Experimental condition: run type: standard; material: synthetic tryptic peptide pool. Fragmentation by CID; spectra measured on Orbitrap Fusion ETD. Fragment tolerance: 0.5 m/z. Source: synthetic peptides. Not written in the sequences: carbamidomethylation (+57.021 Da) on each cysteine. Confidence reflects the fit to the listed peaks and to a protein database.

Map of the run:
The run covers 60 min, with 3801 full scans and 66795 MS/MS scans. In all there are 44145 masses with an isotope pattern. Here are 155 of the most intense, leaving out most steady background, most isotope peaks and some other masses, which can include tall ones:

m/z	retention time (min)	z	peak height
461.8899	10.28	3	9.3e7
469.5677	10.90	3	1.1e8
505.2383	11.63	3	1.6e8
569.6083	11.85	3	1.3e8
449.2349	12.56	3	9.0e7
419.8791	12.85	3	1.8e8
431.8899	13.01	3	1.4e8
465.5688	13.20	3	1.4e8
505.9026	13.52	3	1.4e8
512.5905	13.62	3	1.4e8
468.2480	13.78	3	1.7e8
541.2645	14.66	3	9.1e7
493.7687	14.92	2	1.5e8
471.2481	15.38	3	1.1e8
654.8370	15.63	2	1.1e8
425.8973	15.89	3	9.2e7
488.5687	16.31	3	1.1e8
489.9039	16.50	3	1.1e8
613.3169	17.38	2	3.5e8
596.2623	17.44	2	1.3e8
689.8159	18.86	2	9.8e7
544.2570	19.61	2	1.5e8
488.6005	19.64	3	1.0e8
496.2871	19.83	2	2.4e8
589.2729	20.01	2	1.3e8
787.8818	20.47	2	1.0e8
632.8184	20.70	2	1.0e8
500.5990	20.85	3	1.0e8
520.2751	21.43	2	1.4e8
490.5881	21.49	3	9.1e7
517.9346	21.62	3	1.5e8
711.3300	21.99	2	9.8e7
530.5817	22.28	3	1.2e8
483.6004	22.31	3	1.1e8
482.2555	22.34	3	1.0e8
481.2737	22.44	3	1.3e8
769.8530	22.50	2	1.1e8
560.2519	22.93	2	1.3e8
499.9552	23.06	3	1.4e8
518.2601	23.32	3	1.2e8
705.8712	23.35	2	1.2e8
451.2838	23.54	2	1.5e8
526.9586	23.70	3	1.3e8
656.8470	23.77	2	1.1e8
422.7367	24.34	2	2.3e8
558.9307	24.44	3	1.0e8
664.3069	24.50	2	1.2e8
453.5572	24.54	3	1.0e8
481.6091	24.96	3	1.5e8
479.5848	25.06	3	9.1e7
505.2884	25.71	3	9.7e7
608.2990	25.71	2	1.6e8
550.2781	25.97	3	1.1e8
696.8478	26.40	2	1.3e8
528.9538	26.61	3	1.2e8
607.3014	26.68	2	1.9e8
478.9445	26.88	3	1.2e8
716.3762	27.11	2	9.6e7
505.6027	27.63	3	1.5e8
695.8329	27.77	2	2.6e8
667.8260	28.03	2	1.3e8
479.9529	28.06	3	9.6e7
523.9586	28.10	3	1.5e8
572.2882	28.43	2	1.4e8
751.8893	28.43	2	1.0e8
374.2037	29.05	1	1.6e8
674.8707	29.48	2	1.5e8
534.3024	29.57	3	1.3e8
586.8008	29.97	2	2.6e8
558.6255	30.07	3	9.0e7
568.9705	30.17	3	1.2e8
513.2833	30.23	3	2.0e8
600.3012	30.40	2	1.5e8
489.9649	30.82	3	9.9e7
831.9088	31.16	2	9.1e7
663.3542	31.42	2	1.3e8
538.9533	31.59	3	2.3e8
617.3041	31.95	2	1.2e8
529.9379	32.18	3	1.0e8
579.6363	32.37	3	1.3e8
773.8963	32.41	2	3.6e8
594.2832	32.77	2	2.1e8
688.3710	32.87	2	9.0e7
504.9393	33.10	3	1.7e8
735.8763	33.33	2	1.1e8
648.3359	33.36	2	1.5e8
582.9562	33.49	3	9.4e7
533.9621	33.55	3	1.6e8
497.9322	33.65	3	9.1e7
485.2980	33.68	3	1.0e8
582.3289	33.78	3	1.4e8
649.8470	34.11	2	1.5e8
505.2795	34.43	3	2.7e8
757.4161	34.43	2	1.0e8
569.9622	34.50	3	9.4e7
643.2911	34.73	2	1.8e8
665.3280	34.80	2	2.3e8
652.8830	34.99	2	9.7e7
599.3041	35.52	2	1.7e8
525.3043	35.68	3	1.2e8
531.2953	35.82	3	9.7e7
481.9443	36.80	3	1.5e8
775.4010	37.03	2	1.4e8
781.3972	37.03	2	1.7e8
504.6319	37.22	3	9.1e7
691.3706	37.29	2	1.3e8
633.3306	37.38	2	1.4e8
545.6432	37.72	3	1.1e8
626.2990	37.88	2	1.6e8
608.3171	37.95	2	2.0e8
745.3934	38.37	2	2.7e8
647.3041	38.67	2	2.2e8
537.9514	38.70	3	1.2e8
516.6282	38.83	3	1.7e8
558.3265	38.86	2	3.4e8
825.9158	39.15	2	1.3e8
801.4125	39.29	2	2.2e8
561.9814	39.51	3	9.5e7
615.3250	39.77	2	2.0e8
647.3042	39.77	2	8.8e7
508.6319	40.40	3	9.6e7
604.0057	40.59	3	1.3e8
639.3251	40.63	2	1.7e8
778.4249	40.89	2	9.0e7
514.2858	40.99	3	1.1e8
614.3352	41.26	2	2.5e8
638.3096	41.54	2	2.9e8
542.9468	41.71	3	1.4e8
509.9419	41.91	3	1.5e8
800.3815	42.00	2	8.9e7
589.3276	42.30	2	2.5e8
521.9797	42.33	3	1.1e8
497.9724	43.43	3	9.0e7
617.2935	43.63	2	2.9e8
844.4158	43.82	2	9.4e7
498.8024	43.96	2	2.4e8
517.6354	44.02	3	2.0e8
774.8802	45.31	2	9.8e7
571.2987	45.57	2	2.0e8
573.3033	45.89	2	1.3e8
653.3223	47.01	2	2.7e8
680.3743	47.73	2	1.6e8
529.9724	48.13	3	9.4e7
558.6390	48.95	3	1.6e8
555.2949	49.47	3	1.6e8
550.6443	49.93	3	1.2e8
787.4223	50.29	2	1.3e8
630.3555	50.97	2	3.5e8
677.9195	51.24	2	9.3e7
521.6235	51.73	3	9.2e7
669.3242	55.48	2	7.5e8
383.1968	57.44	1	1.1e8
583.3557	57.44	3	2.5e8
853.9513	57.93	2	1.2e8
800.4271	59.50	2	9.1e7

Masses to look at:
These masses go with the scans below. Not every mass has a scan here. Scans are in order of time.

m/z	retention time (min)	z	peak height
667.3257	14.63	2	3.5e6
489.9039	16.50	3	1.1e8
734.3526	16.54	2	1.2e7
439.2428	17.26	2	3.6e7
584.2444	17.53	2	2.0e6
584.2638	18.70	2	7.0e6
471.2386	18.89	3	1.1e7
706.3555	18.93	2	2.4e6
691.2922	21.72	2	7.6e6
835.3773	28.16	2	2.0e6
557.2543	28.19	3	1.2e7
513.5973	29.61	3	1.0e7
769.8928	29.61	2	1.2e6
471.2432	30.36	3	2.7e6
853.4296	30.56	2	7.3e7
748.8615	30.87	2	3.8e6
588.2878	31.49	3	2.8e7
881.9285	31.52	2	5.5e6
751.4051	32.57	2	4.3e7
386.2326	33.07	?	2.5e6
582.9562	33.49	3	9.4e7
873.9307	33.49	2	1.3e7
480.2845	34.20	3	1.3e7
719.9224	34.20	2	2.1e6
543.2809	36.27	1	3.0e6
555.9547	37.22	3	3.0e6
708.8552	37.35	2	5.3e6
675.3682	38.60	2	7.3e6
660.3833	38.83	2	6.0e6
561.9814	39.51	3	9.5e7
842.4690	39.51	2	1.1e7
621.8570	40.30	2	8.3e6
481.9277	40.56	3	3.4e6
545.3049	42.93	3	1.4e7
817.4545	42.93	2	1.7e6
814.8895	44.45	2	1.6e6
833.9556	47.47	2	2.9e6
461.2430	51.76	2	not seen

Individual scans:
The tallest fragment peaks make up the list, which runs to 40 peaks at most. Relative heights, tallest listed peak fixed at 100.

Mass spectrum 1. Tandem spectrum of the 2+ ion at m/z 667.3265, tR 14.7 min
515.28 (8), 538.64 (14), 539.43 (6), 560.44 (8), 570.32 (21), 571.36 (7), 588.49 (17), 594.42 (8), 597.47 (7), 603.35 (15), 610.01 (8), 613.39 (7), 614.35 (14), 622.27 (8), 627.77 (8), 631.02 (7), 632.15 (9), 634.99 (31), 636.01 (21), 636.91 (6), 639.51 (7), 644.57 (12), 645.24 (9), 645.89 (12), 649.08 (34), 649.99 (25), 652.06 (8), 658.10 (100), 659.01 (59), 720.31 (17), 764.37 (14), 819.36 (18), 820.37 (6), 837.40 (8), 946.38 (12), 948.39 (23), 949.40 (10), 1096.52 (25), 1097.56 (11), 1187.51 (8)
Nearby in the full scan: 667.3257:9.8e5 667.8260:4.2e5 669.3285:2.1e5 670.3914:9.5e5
Annotation: none
Peptide candidates: no reliable match

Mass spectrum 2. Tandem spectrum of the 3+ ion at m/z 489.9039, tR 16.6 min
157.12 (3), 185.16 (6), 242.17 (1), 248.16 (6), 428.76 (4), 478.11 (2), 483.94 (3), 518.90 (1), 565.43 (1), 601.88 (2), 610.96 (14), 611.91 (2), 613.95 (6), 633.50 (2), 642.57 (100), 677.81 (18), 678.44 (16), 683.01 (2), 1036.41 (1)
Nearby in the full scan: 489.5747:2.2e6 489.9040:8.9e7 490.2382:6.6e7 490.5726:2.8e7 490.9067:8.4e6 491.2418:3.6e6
Annotation: y2 +TK (248.16) | y11²⁺ (613.95) | y12²⁺ +G (642.57) | y13²⁺ +A (677.81) | b2 +LA (185.16) | b3 +G (242.17) | b12²⁺ (610.96) | a2 (157.12) | precursor-H2O³⁺ (483.94)
Peptide candidates:
1) LAGPGSEKYSDDTK [99%]

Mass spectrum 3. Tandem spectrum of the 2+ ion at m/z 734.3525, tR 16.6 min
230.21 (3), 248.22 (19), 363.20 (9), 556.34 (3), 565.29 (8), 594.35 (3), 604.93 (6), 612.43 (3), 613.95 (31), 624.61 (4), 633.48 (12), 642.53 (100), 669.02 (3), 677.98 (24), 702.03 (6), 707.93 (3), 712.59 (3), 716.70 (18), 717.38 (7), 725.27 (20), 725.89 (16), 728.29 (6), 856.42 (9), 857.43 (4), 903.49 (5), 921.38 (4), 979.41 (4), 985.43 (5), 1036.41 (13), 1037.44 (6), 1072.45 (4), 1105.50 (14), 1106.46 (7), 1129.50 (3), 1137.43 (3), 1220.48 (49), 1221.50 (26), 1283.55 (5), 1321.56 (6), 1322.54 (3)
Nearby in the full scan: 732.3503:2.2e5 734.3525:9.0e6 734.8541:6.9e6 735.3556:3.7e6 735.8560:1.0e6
The same neutral mass as scan 2, in a different charge state and at about the same time. Shared peaks include scan 2's y2, y11²⁺, y12²⁺ and y13²⁺.
Annotation: y2 +TK (248.22) | y3 +D (363.20) | y5 +SD (565.29) | y6 +Y (728.29) | y7 +K (856.42) | y8 +E (985.43) | y9 +S (1072.45) | y10 +G (1129.50) | y11²⁺ +P (613.95) | y12 +G (1283.55) | y12²⁺ (642.53) | y13²⁺ +A (677.98) | b7 (612.43) | b9 +KY (903.49) | b11 +SD (1105.50) | b12 +D (1220.48) | b13 +T (1321.56) | y2-H2O (230.21) | y10-H2O²⁺ (556.34) | y11-H2O²⁺ (604.93) | y12-H2O²⁺ (633.48) | b7-H2O (594.35) | precursor-H2O²⁺ (725.27) | y7 iso1 (857.43) | b11 iso1 (1106.46) | b12 iso1 (1221.50) | b13 iso1 (1322.54)
Peptide candidates:
1) LAGPGSEKYSDDTK [99%]

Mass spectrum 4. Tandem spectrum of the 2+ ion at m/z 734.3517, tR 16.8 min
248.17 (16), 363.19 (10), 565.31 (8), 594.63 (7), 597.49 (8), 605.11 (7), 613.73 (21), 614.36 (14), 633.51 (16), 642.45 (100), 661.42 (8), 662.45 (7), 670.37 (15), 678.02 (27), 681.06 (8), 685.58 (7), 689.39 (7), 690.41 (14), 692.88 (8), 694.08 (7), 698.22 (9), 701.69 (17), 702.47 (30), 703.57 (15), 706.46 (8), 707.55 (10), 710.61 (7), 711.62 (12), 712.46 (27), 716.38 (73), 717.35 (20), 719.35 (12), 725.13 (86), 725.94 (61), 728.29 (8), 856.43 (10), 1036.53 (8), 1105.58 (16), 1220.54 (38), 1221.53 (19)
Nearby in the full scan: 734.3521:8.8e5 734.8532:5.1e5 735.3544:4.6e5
Same neutral mass as scan 2, in a different charge state and at about the same time. The peaks in common include that scan's y2, y11²⁺, y12²⁺ and y13²⁺.
Annotation: y2 +TK (248.17) | y3 +D (363.19) | y6 +YSD (728.29) | y7 +K (856.43) | y11²⁺ (613.73) | y12²⁺ +G (642.45) | y13²⁺ +A (678.02) | b11 (1105.58) | b12 +D (1220.54) | b13²⁺ +T (661.42) | y12-H2O²⁺ (633.51) | a8 (712.46) | y5 or y10²⁺ (565.31) | precursor-H2O²⁺ (725.13) | b12 iso1 (1221.53)
Peptide candidates:
1) LAGPGSEKYSDDTK [99%]

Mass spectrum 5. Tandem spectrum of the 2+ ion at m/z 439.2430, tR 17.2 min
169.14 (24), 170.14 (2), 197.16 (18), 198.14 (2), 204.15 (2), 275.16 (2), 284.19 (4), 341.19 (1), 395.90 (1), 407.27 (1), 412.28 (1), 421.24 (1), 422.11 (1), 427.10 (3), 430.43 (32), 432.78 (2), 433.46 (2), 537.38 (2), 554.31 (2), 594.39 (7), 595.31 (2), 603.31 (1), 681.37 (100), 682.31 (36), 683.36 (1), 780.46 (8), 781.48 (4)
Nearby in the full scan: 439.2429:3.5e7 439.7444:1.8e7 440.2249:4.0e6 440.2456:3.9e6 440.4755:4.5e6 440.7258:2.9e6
Annotation: y2 +GK (204.15) | y3 +A (275.16) | y6 +GVY (594.39) | y7 +S (681.37) | y8 +V (780.46) | b2 +PV (197.16) | b3 +S (284.19) | b4 +G (341.19) | b6 +VY (603.31) | a2 (169.14) | precursor-H2O²⁺ (430.43) | y6 iso1 (595.31) | y7 iso1 (682.31) | y8 iso1 (781.48)
Peptide candidates:
1) PVSGVYAGK [99%]

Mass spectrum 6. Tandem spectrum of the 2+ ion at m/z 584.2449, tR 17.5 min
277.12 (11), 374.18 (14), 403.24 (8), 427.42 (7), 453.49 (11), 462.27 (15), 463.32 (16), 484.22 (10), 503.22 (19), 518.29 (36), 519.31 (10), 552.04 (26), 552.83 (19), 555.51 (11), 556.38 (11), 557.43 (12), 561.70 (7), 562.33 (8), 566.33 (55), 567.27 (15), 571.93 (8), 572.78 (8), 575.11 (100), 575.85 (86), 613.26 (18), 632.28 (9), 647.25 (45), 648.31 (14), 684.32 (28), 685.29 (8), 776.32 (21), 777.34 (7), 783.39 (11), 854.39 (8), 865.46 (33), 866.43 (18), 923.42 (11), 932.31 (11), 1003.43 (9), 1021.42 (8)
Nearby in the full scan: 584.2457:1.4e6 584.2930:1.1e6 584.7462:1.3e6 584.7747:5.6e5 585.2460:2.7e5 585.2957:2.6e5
Annotation: y4 (403.24) | y5 +D (518.29) | y6 +E (647.25) | y7 +E (776.32) | y8 +F (923.42) | y8²⁺ (462.27) | b3-H2O (374.18) | b4-H2O (503.22) | b5-H2O (632.28) | b8-H2O (932.31) | b9-H2O (1003.43) | precursor-H2O²⁺ (575.11) | y5 iso1 (519.31) | y6 iso1 (648.31) | y7 iso1 (777.34)
Peptide candidates:
1) EDFEEDNAAK [99%]

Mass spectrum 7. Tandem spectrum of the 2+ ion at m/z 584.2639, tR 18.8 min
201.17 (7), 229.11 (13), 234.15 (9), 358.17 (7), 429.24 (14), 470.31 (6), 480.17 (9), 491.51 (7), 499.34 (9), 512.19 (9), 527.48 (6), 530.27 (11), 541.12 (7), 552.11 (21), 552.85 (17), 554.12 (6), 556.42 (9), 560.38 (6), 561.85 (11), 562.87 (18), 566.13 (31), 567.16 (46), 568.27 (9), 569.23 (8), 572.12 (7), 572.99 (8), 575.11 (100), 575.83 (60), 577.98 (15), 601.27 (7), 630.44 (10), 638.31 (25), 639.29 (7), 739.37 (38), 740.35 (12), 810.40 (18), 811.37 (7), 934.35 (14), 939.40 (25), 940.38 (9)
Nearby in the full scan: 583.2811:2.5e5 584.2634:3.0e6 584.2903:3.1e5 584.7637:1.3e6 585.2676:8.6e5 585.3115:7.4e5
Annotation: y2 +SK (234.15) | y4 +MD (480.17) | y5 +S (567.16) | y6 +A (638.31) | y7 +T (739.37) | y8 +A (810.40) | y9 +E (939.40) | y9²⁺ (470.31) | b2 +LD (229.11) | b3 +E (358.17) | b4 +A (429.24) | b5 +T (530.27) | b6 +A (601.27) | b9 +SMD (934.35) | b5-H2O (512.19) | a2 (201.17) | precursor-H2O²⁺ (575.11) | y5 iso1 (568.27) | y6 iso1 (639.29) | y7 iso1 (740.35) | y8 iso1 (811.37) | y9 iso1 (940.38)
Peptide candidates:
1) LDEATASMDSK [99%]

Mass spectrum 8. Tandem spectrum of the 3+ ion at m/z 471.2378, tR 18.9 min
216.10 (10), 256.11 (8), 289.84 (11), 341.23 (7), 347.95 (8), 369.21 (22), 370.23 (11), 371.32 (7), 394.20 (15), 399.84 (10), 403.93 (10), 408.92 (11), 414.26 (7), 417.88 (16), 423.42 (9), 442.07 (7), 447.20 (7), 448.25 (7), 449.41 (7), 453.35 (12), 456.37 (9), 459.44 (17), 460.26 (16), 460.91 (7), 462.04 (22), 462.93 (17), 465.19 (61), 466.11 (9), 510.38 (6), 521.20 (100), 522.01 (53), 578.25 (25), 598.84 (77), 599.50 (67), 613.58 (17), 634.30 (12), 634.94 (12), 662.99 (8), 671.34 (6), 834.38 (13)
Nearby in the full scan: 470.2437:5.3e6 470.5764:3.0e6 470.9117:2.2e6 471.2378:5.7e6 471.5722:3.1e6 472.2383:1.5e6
Annotation: y3 +SCK (394.20) | y4 +A (465.19) | y5 +L (578.25) | y5²⁺ (289.84) | y10²⁺ (598.84) | y10³⁺ (399.84) | y11²⁺ +A (634.30) | y11³⁺ (423.42) | y12²⁺ +G (662.99) | b3 +SGA (216.10) | b7 (671.34) | b8 +Y (834.38) | b8²⁺ (417.88) | y4-H2O (447.20) | b8-H2O²⁺ (408.92) | y4 iso1 (466.11)
Peptide candidates:
1) SGAPRTTYLASCK [99%]

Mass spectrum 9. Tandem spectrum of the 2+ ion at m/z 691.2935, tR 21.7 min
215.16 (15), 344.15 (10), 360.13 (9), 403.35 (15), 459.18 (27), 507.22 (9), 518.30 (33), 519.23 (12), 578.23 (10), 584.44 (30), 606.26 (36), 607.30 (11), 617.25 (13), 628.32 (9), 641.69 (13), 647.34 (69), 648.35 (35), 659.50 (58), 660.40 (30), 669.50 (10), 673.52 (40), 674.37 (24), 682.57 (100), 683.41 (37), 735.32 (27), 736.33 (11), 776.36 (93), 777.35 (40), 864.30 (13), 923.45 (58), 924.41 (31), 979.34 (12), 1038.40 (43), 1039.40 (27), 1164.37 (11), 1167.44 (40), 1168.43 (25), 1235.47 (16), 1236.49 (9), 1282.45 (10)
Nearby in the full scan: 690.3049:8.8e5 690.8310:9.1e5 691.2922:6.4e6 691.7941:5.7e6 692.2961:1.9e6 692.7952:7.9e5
Against scan 6, the neutral mass is about 214.10 Da heavier. Recurring here: scan 6's y4, y5, y6, y7 and y8.
Annotation: y4 (403.35) | y5 +D (518.30) | y6 +E (647.34) | y7 +E (776.36) | y8 +F (923.45) | y9 +D (1038.40) | y10 +E (1167.44) | y10²⁺ (584.44) | y11 +D (1282.45) | y11²⁺ (641.69) | b2 +VD (215.16) | b3 +E (344.15) | b4 +D (459.18) | b5 +F (606.26) | b6 +E (735.32) | b7 +E (864.30) | b8 +D (979.34) | b10 +NA (1164.37) | b11 +A (1235.47) | a5 (578.23) | precursor-H2O²⁺ (682.57) | y5 iso1 (519.23) | b5 iso1 (607.30) | y6 iso1 (648.35) | b6 iso1 (736.33) | y7 iso1 (777.35) | y8 iso1 (924.41) | y9 iso1 (1039.40) | y10 iso1 (1168.43) | b11 iso1 (1236.49)
Peptide candidates:
1) VDEDFEEDNAAK [99%]

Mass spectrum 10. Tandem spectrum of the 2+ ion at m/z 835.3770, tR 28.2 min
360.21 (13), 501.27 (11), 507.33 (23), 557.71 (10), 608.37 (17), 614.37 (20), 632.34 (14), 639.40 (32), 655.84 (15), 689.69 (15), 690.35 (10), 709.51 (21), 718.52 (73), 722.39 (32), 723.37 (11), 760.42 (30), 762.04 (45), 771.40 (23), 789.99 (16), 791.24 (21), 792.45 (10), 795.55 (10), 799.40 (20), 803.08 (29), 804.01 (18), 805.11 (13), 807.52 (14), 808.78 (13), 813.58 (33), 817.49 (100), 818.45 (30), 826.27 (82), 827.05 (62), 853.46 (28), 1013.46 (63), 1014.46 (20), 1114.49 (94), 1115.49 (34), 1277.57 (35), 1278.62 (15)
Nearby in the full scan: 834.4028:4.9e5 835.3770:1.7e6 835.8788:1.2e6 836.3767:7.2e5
Annotation: y3 +KGR (360.21) | y4 +F (507.33) | y5 +T (608.37) | y6 +N (722.39) | y7 +M (853.46) | y8 +C (1013.46) | y9 +T (1114.49) | y9²⁺ (557.71) | y10 +Y (1277.57) | y10²⁺ (639.40) | y12²⁺ +GT (718.52) | y13²⁺ +S (762.04) | y12-H2O²⁺ (709.51) | b7-H2O (799.40) | precursor-H2O²⁺ (826.27) | y6 iso1 (723.37) | y8 iso1 (1014.46) | y9 iso1 (1115.49) | y10 iso1 (1278.62)
Peptide candidates:
1) FSGTYTCMNTFKGR [99%]

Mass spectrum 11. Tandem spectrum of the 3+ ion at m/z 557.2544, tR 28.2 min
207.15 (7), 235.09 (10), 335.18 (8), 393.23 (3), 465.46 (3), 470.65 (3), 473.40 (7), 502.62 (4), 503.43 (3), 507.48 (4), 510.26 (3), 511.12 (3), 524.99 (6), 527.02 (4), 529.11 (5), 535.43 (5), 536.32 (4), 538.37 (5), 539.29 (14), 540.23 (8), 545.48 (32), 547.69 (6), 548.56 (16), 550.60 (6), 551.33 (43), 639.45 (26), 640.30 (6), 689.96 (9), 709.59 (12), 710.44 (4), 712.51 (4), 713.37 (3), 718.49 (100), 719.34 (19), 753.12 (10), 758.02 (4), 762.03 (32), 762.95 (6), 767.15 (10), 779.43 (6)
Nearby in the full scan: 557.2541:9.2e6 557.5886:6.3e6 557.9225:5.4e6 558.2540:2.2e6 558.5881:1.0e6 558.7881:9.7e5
Same neutral mass as scan 10, in a different charge state and at about the same time. Shared peaks include that scan's y10²⁺, y12²⁺ and y13²⁺.
Annotation: y10²⁺ (639.45) | y11²⁺ +T (689.96) | y12²⁺ +G (718.49) | y13²⁺ +S (762.03) | b2 +FS (235.09) | b4 +GT (393.23) | y12-H2O²⁺ (709.59) | y13-H2O²⁺ (753.12) | a2 (207.15) | precursor-H2O³⁺ (551.33)
Peptide candidates:
1) FSGTYTCMNTFKGR [90%]

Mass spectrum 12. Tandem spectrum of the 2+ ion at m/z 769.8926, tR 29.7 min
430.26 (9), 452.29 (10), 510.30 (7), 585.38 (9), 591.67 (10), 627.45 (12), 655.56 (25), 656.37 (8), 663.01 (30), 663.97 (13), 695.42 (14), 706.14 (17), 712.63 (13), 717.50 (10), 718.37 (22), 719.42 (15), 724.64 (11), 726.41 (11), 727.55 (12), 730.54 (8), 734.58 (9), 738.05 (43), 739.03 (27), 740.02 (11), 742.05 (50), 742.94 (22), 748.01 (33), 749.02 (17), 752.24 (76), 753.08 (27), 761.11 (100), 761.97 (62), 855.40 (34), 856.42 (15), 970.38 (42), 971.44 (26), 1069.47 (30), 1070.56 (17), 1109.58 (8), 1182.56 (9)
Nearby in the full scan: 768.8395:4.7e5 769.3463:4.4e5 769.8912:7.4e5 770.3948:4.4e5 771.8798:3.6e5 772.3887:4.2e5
Annotation: y4 (430.26) | y6 +CQ (718.37) | y7 +H (855.40) | y8 +D (970.38) | y9 +V (1069.47) | y10 +L (1182.56) | y11²⁺ +A (627.45) | y12²⁺ +A (663.01) | b10 (1109.58) | b5-H2O (452.29) | precursor-H2O²⁺ (761.11) | y7 iso1 (856.42) | y8 iso1 (971.44) | y9 iso1 (1070.56)
Peptide candidates:
1) TLAALVDHCQGPTR [99%]

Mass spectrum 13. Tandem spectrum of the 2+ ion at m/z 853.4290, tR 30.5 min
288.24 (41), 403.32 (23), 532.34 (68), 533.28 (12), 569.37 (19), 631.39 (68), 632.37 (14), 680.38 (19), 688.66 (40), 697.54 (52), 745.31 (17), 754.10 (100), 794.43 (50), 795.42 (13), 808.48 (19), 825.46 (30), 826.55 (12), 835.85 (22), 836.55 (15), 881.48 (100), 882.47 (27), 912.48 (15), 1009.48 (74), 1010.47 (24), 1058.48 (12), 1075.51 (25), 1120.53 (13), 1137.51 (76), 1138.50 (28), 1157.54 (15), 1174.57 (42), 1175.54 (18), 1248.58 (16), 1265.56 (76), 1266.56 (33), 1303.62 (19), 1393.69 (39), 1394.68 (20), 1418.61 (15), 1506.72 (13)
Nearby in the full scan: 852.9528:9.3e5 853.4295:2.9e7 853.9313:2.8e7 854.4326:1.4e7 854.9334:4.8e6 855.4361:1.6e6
Annotation: y2 +LR (288.24) | y3 +D (403.32) | y4 +E (532.34) | y5 +V (631.39) | y6 +Y (794.43) | y7 +S (881.48) | y8 +Q (1009.48) | y9 +Q (1137.51) | y10 +Q (1265.56) | y11 +Q (1393.69) | y11²⁺ (697.54) | y12 +I (1506.72) | y12²⁺ (754.10) | b5 (569.37) | b7 +QQ (825.46) | b8 +S (912.48) | b9 +Y (1075.51) | b10 +V (1174.57) | b11 +E (1303.62) | b12 +D (1418.61) | y9-NH3 (1120.53) | y10-NH3 (1248.58) | b6-NH3 (680.38) | b7-NH3 (808.48) | b9-NH3 (1058.48) | b10-NH3 (1157.54) | y4 iso1 (533.28) | y5 iso1 (632.37) | y6 iso1 (795.42) | b7 iso1 (826.55) | y7 iso1 (882.47) | y8 iso1 (1010.47) | y9 iso1 (1138.50) | b10 iso1 (1175.54) | y10 iso1 (1266.56) | y11 iso1 (1394.68)
Peptide candidates:
1) AQIQQQQSYVEDLR [99%]

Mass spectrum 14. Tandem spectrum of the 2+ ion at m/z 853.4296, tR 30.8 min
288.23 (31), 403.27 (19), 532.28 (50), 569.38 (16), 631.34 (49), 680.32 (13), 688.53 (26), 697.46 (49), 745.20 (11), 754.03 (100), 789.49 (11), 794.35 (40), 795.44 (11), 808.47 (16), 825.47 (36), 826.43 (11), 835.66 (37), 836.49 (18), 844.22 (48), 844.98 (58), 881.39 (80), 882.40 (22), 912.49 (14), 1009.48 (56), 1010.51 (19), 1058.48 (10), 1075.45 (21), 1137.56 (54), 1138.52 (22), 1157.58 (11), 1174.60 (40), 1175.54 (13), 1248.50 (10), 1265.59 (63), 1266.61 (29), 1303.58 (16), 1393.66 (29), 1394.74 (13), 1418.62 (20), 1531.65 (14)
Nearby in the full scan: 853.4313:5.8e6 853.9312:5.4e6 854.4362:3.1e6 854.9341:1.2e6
Same precursor as scan 13 and at about the same time. Recurring here: scan 13's y5, y6, y7, y8, y9, y10, y11 and y12²⁺.
Annotation: y2 +LR (288.23) | y3 +D (403.27) | y4 +E (532.28) | y5 +V (631.34) | y6 +Y (794.35) | y7 +S (881.39) | y8 +Q (1009.48) | y9 +Q (1137.56) | y10 +Q (1265.59) | y11 +Q (1393.66) | y12²⁺ +I (754.03) | b5 (569.38) | b7 +QQ (825.47) | b8 +S (912.49) | b9 +Y (1075.45) | b10 +V (1174.60) | b11 +E (1303.58) | b12 +D (1418.62) | b13 +L (1531.65) | y10-NH3 (1248.50) | y11-H2O²⁺ (688.53) | b6-NH3 (680.32) | b7-NH3 (808.47) | b9-NH3 (1058.48) | b10-NH3 (1157.58) | b6 or y11²⁺ (697.46) | precursor-H2O²⁺ (844.22) | y6 iso1 (795.44) | b7 iso1 (826.43) | y7 iso1 (882.40) | y8 iso1 (1010.51) | y9 iso1 (1138.52) | b10 iso1 (1175.54) | y10 iso1 (1266.61) | y11 iso1 (1394.74)
Peptide candidates:
1) AQIQQQQSYVEDLR [99%]

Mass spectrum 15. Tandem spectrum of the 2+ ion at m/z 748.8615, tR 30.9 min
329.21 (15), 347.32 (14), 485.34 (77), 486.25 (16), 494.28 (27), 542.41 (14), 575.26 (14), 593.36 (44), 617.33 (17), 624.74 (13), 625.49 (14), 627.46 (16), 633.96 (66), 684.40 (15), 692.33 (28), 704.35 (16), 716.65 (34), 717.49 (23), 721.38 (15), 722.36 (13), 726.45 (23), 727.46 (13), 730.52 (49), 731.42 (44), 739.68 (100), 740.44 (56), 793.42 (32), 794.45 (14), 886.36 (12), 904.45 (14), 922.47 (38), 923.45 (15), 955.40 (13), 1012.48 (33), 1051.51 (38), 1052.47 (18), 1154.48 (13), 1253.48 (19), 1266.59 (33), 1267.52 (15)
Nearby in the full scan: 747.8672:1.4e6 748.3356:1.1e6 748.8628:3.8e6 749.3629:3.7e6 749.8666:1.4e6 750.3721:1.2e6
Annotation: y3 +SLK (347.32) | y4 +M(ox) (494.28) | y5 +V (593.36) | y6 +V (692.33) | y7 +T (793.42) | y8 +E (922.47) | y9 +E (1051.51) | y11 +SQ (1266.59) | y11²⁺ (633.96) | b5 (575.26) | b6 +E (704.35) | y3-H2O (329.21) | b8-H2O (886.36) | b8 or y8-H2O (904.45) | precursor-H2O²⁺ (739.68) | y7 iso1 (794.45) | y8 iso1 (923.45) | y9 iso1 (1052.47) | y11 iso1 (1267.52)
Peptide candidates:
1) TESQEETVVM(ox)SLK [99%]

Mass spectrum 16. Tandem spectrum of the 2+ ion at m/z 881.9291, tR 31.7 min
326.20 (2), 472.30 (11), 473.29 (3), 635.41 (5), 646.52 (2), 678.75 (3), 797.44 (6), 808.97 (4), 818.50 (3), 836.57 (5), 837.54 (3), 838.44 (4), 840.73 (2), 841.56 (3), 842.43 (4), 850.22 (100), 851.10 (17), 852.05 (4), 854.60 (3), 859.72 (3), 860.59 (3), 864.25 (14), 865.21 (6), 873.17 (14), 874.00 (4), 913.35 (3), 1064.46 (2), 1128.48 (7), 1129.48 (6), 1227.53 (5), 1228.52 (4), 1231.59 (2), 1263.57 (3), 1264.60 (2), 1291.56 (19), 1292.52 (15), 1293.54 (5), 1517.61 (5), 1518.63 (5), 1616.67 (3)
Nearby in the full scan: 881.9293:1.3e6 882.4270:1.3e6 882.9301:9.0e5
Annotation: y4 (472.30) | y5 +Y (635.41) | y7 +SQ (850.22) | y10 +FYA (1231.59) | b6 (842.43) | b7 +A (913.35) | b9 +SQ (1128.48) | b10 +Y (1291.56) | b12 +PE (1517.61) | b13 +V (1616.67) | a10 (1263.57) | precursor-H2O²⁺ (873.17) | y4 iso1 (473.29) | y7 iso1 (851.10) | b9 iso1 (1129.48) | b10 iso1 (1292.52) | b12 iso1 (1518.63)
Peptide candidates:
1) M(ox)LRDFYASQYPEVK [99%]

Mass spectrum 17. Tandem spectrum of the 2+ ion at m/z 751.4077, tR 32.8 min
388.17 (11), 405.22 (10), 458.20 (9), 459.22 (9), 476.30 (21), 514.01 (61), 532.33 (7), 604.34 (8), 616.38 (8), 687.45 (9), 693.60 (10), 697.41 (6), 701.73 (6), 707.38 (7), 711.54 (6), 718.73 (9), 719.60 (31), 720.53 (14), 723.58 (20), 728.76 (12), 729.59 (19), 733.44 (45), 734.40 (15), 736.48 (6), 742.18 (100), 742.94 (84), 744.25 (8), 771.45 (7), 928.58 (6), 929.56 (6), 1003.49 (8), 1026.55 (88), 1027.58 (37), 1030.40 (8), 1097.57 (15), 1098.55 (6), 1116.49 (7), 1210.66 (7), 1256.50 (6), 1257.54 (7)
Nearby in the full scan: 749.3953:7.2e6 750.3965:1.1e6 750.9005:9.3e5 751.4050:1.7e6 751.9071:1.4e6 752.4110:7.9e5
Annotation: none
Peptide candidates: no peptide assigned

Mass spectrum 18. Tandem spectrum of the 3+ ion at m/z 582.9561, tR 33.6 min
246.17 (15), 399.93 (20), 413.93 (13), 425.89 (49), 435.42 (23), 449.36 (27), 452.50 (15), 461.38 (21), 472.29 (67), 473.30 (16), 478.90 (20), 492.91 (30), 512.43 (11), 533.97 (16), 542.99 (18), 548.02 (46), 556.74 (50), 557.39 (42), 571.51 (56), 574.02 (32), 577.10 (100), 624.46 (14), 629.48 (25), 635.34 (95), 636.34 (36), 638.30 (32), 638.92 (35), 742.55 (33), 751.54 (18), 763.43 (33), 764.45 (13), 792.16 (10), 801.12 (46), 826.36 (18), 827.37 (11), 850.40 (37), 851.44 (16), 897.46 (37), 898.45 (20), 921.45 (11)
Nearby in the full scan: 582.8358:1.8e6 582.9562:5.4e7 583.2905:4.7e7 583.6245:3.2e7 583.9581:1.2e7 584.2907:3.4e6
Relative to scan 16, this peptide measures about 16.00 Da lighter. The peaks in common include scan 16's y4, y5 and y7. Moved by the same mass: scan 16's b6 to 826.36, b7 to 897.46.
Annotation: y2 +VK (246.17) | y4 +PE (472.29) | y5 +Y (635.34) | y6 +Q (763.43) | y7 +S (850.40) | y7²⁺ (425.89) | y8 +A (921.45) | y8²⁺ (461.38) | y9²⁺ +Y (542.99) | b6 (826.36) | b6²⁺ (413.93) | b7 +A (897.46) | b7²⁺ (449.36) | b8²⁺ +S (492.91) | b9²⁺ +Q (556.74) | b10²⁺ +Y (638.30) | b12²⁺ +PE (751.54) | b13²⁺ +V (801.12) | b10-H2O²⁺ (629.48) | b12-H2O²⁺ (742.55) | precursor-H2O³⁺ (577.10) | y4 iso1 (473.30) | y5 iso1 (636.34) | y6 iso1 (764.45) | b6 iso1 (827.37) | y7 iso1 (851.44) | b7 iso1 (898.45)
Peptide candidates:
1) MLRDFYASQYPEVK [99%]

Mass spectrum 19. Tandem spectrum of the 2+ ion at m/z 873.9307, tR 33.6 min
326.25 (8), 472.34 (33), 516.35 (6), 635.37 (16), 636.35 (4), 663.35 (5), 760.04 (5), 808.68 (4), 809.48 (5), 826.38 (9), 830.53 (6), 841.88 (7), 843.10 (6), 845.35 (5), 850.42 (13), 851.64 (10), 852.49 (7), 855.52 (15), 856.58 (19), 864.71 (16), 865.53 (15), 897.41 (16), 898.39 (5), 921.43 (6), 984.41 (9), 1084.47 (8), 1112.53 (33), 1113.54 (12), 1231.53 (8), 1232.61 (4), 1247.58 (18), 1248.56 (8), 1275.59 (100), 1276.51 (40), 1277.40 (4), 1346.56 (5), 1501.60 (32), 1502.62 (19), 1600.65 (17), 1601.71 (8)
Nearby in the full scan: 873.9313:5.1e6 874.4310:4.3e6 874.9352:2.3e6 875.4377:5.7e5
The same neutral mass as scan 18, at another charge and at about the same time. Recurring here: that scan's b6, b7, y4, y5, y7 and y8.
Annotation: y4 (472.34) | y5 +Y (635.37) | y7 +SQ (850.42) | y8 +A (921.43) | y10 +FY (1231.53) | y11 +D (1346.56) | y13²⁺ +LR (808.68) | b4 (516.35) | b5 +F (663.35) | b6 +Y (826.38) | b7 +A (897.41) | b8 +S (984.41) | b9 +Q (1112.53) | b10 +Y (1275.59) | b12 +PE (1501.60) | b13 +V (1600.65) | b6-NH3 (809.48) | a10 (1247.58) | precursor-H2O²⁺ (864.71) | y5 iso1 (636.35) | b7 iso1 (898.39) | b9 iso1 (1113.54) | y10 iso1 (1232.61) | b10 iso1 (1276.51) | b13 iso1 (1601.71)
Peptide candidates:
1) MLRDFYASQYPEVK [99%]

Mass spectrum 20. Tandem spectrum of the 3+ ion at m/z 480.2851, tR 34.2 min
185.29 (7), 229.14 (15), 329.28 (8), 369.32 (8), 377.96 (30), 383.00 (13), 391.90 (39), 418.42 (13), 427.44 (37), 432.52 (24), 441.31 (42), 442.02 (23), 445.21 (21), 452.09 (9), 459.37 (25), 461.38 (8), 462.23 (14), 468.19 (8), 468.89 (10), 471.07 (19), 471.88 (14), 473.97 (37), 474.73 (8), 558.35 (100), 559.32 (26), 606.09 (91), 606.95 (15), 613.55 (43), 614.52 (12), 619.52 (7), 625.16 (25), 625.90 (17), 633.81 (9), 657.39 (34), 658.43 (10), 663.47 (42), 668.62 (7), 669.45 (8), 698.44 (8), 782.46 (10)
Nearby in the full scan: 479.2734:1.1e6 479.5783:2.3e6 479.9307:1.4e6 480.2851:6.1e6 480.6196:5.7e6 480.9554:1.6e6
Annotation: y4 (445.21) | y5 +L (558.35) | y6 +V (657.39) | y6²⁺ (329.28) | y11²⁺ (606.09) | y12²⁺ +D (663.47) | b2 +LD (229.14) | b6 (669.45) | b7 +I (782.46) | b7²⁺ (391.90) | b8²⁺ +V (441.31) | y5 iso1 (559.32) | y6 iso1 (658.43)
Peptide candidates:
1) LDGIRNIVLSNPK [99%]

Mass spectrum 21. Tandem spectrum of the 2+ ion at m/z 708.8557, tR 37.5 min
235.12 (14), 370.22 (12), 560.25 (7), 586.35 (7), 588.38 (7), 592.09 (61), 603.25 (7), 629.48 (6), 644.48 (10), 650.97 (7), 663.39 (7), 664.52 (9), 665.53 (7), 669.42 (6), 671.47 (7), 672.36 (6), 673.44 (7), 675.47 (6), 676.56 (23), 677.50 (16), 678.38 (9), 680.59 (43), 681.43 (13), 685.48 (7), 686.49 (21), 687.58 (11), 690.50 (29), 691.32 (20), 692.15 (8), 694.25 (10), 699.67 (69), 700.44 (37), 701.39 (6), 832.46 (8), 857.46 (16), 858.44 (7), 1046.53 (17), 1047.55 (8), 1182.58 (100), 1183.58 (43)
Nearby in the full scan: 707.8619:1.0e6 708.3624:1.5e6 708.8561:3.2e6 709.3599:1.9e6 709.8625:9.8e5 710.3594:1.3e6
Annotation: y6 (629.48) | y8 +DL (857.46) | y11 +PDI (1182.58) | y11²⁺ (592.09) | b2 +SM(ox) (235.12) | b5 +PDI (560.25) | b6 +D (675.47) | precursor-H2O²⁺ (699.67) | y8 iso1 (858.44) | y11 iso1 (1183.58)
Peptide candidates:
1) SM(ox)PDIDLNLTGPK [40%]

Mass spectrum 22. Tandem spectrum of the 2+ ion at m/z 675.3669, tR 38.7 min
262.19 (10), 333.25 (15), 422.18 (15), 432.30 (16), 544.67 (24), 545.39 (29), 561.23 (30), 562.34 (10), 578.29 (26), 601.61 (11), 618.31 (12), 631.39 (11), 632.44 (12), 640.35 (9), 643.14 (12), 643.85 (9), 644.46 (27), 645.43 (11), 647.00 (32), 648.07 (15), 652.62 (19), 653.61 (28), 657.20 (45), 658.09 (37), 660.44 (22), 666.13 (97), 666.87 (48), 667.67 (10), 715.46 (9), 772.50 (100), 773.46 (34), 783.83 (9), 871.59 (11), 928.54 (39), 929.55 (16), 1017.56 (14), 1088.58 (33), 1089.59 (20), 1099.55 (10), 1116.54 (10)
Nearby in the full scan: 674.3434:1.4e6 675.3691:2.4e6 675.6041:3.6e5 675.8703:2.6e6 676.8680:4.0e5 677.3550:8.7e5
Annotation: y3 +VSK (333.25) | y4 +V (432.30) | y5 +L (545.39) | y6 +V (644.46) | y7 +A (715.46) | y8 +G (772.50) | y9 +V (871.59) | y10 +G (928.54) | y11 +C (1088.58) | b2 +FN (262.19) | b3 +C (422.18) | b5 +GV (578.29) | b10 (1017.56) | b11 +V (1116.54) | b5-NH3 (561.23) | b6-NH3 (618.31) | b11-NH3 (1099.55) | precursor-H2O²⁺ (666.13) | b5-NH3 iso1 (562.34) | y6 iso1 (645.43) | y8 iso1 (773.46) | y10 iso1 (929.55) | y11 iso1 (1089.59)
Peptide candidates:
1) FNCGVGAVLVVSK [99%]

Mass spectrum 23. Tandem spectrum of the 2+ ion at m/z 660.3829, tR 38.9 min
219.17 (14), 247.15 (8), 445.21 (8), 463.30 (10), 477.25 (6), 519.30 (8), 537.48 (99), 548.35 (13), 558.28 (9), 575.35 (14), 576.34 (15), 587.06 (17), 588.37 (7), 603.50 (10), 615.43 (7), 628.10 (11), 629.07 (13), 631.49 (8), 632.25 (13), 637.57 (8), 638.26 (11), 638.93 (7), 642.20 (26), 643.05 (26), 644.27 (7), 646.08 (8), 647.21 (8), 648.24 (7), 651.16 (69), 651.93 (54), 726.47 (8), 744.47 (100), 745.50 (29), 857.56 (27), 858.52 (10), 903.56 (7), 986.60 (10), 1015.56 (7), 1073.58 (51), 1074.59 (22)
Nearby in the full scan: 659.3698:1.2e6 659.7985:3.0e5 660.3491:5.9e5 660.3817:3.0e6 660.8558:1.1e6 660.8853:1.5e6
Annotation: y5 (519.30) | y7 +PK (744.47) | y8 +L (857.56) | y9 +E (986.60) | y10 +S (1073.58) | y10²⁺ (537.48) | y11²⁺ +V (587.06) | b2 +FV (247.15) | b4 +SE (463.30) | b5 +L (576.34) | b9 (1015.56) | y7-H2O (726.47) | b4-H2O (445.21) | b5-H2O (558.28) | a2 (219.17) | a5 (548.35) | precursor-H2O²⁺ (651.16) | y7 iso1 (745.50) | y8 iso1 (858.52) | y10 iso1 (1074.59)
Peptide candidates:
1) FVSELPKTITGK [99%]

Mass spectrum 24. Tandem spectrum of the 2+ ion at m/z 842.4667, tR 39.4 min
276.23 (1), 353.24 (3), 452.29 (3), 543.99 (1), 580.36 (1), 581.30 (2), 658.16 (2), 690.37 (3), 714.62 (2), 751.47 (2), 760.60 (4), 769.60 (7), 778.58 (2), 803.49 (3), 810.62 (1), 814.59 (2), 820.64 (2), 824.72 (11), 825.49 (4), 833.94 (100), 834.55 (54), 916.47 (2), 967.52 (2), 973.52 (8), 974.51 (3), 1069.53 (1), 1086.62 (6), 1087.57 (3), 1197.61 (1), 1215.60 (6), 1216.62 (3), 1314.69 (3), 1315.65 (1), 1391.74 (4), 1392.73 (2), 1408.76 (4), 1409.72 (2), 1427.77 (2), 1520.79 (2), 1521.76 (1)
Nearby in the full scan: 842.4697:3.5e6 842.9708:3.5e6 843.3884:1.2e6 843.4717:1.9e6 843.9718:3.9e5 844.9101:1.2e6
Annotation: y2 +EK (276.23) | y5 +REE (690.37) | y6 +L (803.49) | y8 +GL (973.52) | y9 +L (1086.62) | y10 +E (1215.60) | y11 +V (1314.69) | y12 +L (1427.77) | y12²⁺ (714.62) | b12 (1408.76) | y10-H2O (1197.61) | b3-NH3 (353.24) | b4-NH3 (452.29) | b5-NH3 (581.30) | b12-NH3 (1391.74) | b13-NH3 (1520.79) | precursor-H2O²⁺ (833.94) | y8 iso1 (974.51) | y9 iso1 (1087.57) | y10 iso1 (1216.62) | y11 iso1 (1315.65) | b12-NH3 iso1 (1392.73) | b13-NH3 iso1 (1521.76)
Peptide candidates:
1) QQLVELGLLREEEK [99%]

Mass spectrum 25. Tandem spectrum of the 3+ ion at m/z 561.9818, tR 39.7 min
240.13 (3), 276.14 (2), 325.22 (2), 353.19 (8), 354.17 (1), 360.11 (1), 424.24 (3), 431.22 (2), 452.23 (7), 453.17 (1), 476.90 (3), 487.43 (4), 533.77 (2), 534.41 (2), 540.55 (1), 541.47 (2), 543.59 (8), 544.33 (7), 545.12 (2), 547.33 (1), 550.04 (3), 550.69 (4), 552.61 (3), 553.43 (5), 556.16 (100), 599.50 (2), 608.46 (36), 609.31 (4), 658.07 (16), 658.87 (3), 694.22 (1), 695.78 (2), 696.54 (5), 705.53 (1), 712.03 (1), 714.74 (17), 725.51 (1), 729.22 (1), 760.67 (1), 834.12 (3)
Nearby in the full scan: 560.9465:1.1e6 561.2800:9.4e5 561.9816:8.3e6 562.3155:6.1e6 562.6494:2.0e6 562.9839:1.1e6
Annotation: y2 +EK (276.14) | y8²⁺ (487.43) | y9²⁺ +L (543.59) | y10²⁺ +E (608.46) | y11²⁺ +V (658.07) | y12²⁺ +L (714.74) | b2-NH3 (240.13) | b3-NH3 (353.19) | b4-NH3 (452.23) | precursor-H2O³⁺ (556.16) | b3-NH3 iso1 (354.17) | b4-NH3 iso1 (453.17)
Peptide candidates:
1) QQLVELGLLREEEK [99%]

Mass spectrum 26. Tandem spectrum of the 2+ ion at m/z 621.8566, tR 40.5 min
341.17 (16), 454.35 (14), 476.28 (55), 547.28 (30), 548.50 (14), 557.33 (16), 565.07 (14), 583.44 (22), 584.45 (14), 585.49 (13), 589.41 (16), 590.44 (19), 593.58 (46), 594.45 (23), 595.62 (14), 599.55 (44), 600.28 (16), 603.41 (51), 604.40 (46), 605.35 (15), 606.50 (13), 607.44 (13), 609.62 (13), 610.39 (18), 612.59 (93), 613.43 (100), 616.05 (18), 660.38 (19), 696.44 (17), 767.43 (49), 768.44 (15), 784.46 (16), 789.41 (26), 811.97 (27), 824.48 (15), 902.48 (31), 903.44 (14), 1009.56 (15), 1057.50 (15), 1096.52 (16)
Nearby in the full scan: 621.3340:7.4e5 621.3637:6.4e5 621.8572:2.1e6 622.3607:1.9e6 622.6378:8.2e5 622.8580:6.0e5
Annotation: y5 (476.28) | y6 +A (547.28) | y7 +L (660.38) | y8 +E (789.41) | y9 +L (902.48) | b3 +LQV (341.17) | b4 +L (454.35) | b5 +E (583.44) | b6 +L (696.44) | b7 +A (767.43) | b8 +G (824.48) | b10 +NA (1009.56) | b11 +S (1096.52) | precursor-H2O²⁺ (612.59) | b7 iso1 (768.44) | y9 iso1 (903.44)
Peptide candidates:
1) LQVLELAGNASK [99%]

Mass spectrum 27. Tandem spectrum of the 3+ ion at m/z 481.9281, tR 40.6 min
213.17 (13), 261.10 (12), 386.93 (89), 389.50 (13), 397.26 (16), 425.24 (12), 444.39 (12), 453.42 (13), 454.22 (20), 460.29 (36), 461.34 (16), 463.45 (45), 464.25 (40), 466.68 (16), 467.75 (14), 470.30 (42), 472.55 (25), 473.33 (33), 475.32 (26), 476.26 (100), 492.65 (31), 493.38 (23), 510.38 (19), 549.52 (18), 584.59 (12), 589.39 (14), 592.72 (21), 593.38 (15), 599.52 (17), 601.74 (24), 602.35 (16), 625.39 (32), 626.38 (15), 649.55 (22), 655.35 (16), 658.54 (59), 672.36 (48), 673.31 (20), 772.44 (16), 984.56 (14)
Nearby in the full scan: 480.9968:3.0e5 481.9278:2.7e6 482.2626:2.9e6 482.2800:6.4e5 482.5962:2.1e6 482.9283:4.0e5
Annotation: y3 +HLK (397.26) | y4 +L (510.38) | y5 +D (625.39) | y6 +F (772.44) | y6²⁺ (386.93) | y7²⁺ +D (444.39) | y8 +P (984.56) | y8²⁺ (492.65) | y10²⁺ +SM (601.74) | y11²⁺ +I (658.54) | b4 (460.29) | b6 +PD (672.36) | y9-H2O²⁺ (549.52) | b10²⁺ or y10-H2O²⁺ (592.72) | b11²⁺ or y11-H2O²⁺ (649.55) | precursor-H2O³⁺ (476.26) | y5 iso1 (626.38) | b6 iso1 (673.31)
Peptide candidates:
1) KISMPDFDLHLK [99%]

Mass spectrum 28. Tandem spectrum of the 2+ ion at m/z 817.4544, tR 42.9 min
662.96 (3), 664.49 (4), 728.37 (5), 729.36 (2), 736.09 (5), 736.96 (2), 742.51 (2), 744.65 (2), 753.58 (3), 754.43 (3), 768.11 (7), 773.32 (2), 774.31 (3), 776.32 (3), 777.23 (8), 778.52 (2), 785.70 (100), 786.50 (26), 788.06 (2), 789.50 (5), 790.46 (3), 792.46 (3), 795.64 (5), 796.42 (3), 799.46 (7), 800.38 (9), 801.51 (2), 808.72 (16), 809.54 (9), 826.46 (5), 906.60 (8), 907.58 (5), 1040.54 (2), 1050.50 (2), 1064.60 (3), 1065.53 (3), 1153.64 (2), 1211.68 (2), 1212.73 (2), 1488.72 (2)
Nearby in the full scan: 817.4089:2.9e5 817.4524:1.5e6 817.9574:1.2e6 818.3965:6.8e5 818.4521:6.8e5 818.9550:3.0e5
Annotation: y6 (728.37) | y11²⁺ (662.96) | y13²⁺ +PL (768.11) | b6 (664.49) | b8 +LE (906.60) | b10 +GT (1064.60) | b11 +F (1211.68) | precursor-H2O²⁺ (808.72) | y6 iso1 (729.36) | b8 iso1 (907.58) | b11 iso1 (1212.73)
Peptide candidates:
1) VPLVVRLEGTFM(ox)EK [99%]

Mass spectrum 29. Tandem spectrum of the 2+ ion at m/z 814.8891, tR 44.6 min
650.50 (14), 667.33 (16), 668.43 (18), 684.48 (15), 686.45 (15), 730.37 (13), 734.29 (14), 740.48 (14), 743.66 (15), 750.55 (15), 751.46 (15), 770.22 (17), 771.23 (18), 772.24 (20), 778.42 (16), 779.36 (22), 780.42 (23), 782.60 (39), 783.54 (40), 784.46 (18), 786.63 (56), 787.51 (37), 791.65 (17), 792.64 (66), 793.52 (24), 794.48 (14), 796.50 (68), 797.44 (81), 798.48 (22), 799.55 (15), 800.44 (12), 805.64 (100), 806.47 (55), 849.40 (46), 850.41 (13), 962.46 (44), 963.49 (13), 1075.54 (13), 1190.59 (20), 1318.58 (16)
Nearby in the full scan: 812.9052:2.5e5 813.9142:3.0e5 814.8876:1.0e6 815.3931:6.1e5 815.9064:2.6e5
Annotation: y6 (734.29) | y7 +D (849.40) | y8 +L (962.46) | y9 +L (1075.54) | y10 +D (1190.59) | y11 +Q (1318.58) | b5 (667.33) | b6 +L (780.42) | precursor-H2O²⁺ (805.64) | y7 iso1 (850.41) | y8 iso1 (963.49)
Peptide candidates:
1) YFQDLLDEEESLK [99%]

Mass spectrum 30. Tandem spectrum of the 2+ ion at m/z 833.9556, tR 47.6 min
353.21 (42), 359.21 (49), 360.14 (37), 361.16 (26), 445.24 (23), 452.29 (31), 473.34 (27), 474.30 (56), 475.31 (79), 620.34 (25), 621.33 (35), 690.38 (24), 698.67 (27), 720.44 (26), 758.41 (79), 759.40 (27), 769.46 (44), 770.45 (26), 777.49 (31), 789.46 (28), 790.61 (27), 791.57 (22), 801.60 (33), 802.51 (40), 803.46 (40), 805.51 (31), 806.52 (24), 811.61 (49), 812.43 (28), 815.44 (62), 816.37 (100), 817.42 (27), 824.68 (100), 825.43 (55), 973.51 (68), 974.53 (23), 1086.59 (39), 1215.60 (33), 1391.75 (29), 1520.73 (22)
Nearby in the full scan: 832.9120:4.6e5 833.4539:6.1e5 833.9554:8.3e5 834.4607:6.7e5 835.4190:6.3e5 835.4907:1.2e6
Relative to scan 24, this peptide measures about 17.02 Da lighter. Recurring here: that scan's y5, y6, y8, y9 and y10. Moved by the same mass: scan 24's b12 to 1391.75.
Annotation: y5 (690.38) | y6 +L (803.46) | y8 +GL (973.51) | y9 +L (1086.59) | y10 +E (1215.60) | b3 +(pyro)-QQL (353.21) | b4 +V (452.29) | b12 (1391.75) | b13 +E (1520.73) | precursor-H2O²⁺ (824.68) | y8 iso1 (974.53)
Peptide candidates:
1) (pyro)-QQLVELGLLREEEK [99%]

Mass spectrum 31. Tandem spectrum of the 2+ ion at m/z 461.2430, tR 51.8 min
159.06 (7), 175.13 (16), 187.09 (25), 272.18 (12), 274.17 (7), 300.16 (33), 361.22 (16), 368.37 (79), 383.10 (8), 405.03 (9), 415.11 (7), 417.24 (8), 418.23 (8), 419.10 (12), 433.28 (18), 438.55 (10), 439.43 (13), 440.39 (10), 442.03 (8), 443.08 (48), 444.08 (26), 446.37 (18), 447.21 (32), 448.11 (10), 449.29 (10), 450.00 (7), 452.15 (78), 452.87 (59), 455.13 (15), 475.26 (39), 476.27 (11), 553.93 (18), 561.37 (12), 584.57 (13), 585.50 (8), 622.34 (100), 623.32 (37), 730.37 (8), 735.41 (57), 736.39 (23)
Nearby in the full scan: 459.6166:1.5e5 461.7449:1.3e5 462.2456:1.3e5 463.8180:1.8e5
Annotation: y1 +R (175.13) | y2 +V (274.17) | y3 +S (361.22) | y4 +N (475.26) | y5 +F (622.34) | y6 +I (735.41) | y6²⁺ (368.37) | b2 +GE (187.09) | b3 +I (300.16) | b4 +F (447.21) | b5 +N (561.37) | b7-NH3 (730.37) | a2 (159.06) | a3 (272.18) | precursor-H2O²⁺ (452.15) | b4 iso1 (448.11) | y4 iso1 (476.27) | y5 iso1 (623.32) | y6 iso1 (736.39)
Peptide candidates:
1) GEIFNSVR [99%]

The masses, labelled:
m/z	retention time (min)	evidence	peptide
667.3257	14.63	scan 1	unassigned
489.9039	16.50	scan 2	LAGPGSEKYSDDTK
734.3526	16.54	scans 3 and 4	LAGPGSEKYSDDTK
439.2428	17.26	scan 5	PVSGVYAGK
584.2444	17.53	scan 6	EDFEEDNAAK
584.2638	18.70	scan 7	LDEATASMDSK
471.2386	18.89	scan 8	SGAPRTTYLASCK
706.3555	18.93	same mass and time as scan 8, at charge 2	SGAPRTTYLASCK
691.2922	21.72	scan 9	VDEDFEEDNAAK
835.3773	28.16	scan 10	FSGTYTCMNTFKGR
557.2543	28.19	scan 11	FSGTYTCMNTFKGR
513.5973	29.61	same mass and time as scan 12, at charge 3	TLAALVDHCQGPTR
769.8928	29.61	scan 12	TLAALVDHCQGPTR
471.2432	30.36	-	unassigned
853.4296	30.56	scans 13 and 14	AQIQQQQSYVEDLR
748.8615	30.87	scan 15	TESQEETVVM(ox)SLK
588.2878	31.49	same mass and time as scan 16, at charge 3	M(ox)LRDFYASQYPEVK
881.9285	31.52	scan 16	M(ox)LRDFYASQYPEVK
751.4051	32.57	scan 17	unassigned
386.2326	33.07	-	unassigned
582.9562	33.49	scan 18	MLRDFYASQYPEVK
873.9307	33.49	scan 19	MLRDFYASQYPEVK
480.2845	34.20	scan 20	LDGIRNIVLSNPK
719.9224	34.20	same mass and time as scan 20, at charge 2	LDGIRNIVLSNPK
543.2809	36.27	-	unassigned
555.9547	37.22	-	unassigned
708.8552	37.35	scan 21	SM(ox)PDIDLNLTGPK (only a guess)
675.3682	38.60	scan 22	FNCGVGAVLVVSK
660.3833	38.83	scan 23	FVSELPKTITGK
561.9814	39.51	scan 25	QQLVELGLLREEEK
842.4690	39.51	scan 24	QQLVELGLLREEEK
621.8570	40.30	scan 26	LQVLELAGNASK
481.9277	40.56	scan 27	KISMPDFDLHLK
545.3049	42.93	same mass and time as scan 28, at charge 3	VPLVVRLEGTFM(ox)EK
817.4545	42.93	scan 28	VPLVVRLEGTFM(ox)EK
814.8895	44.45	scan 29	YFQDLLDEEESLK
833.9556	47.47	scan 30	(pyro)-QQLVELGLLREEEK
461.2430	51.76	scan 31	GEIFNSVR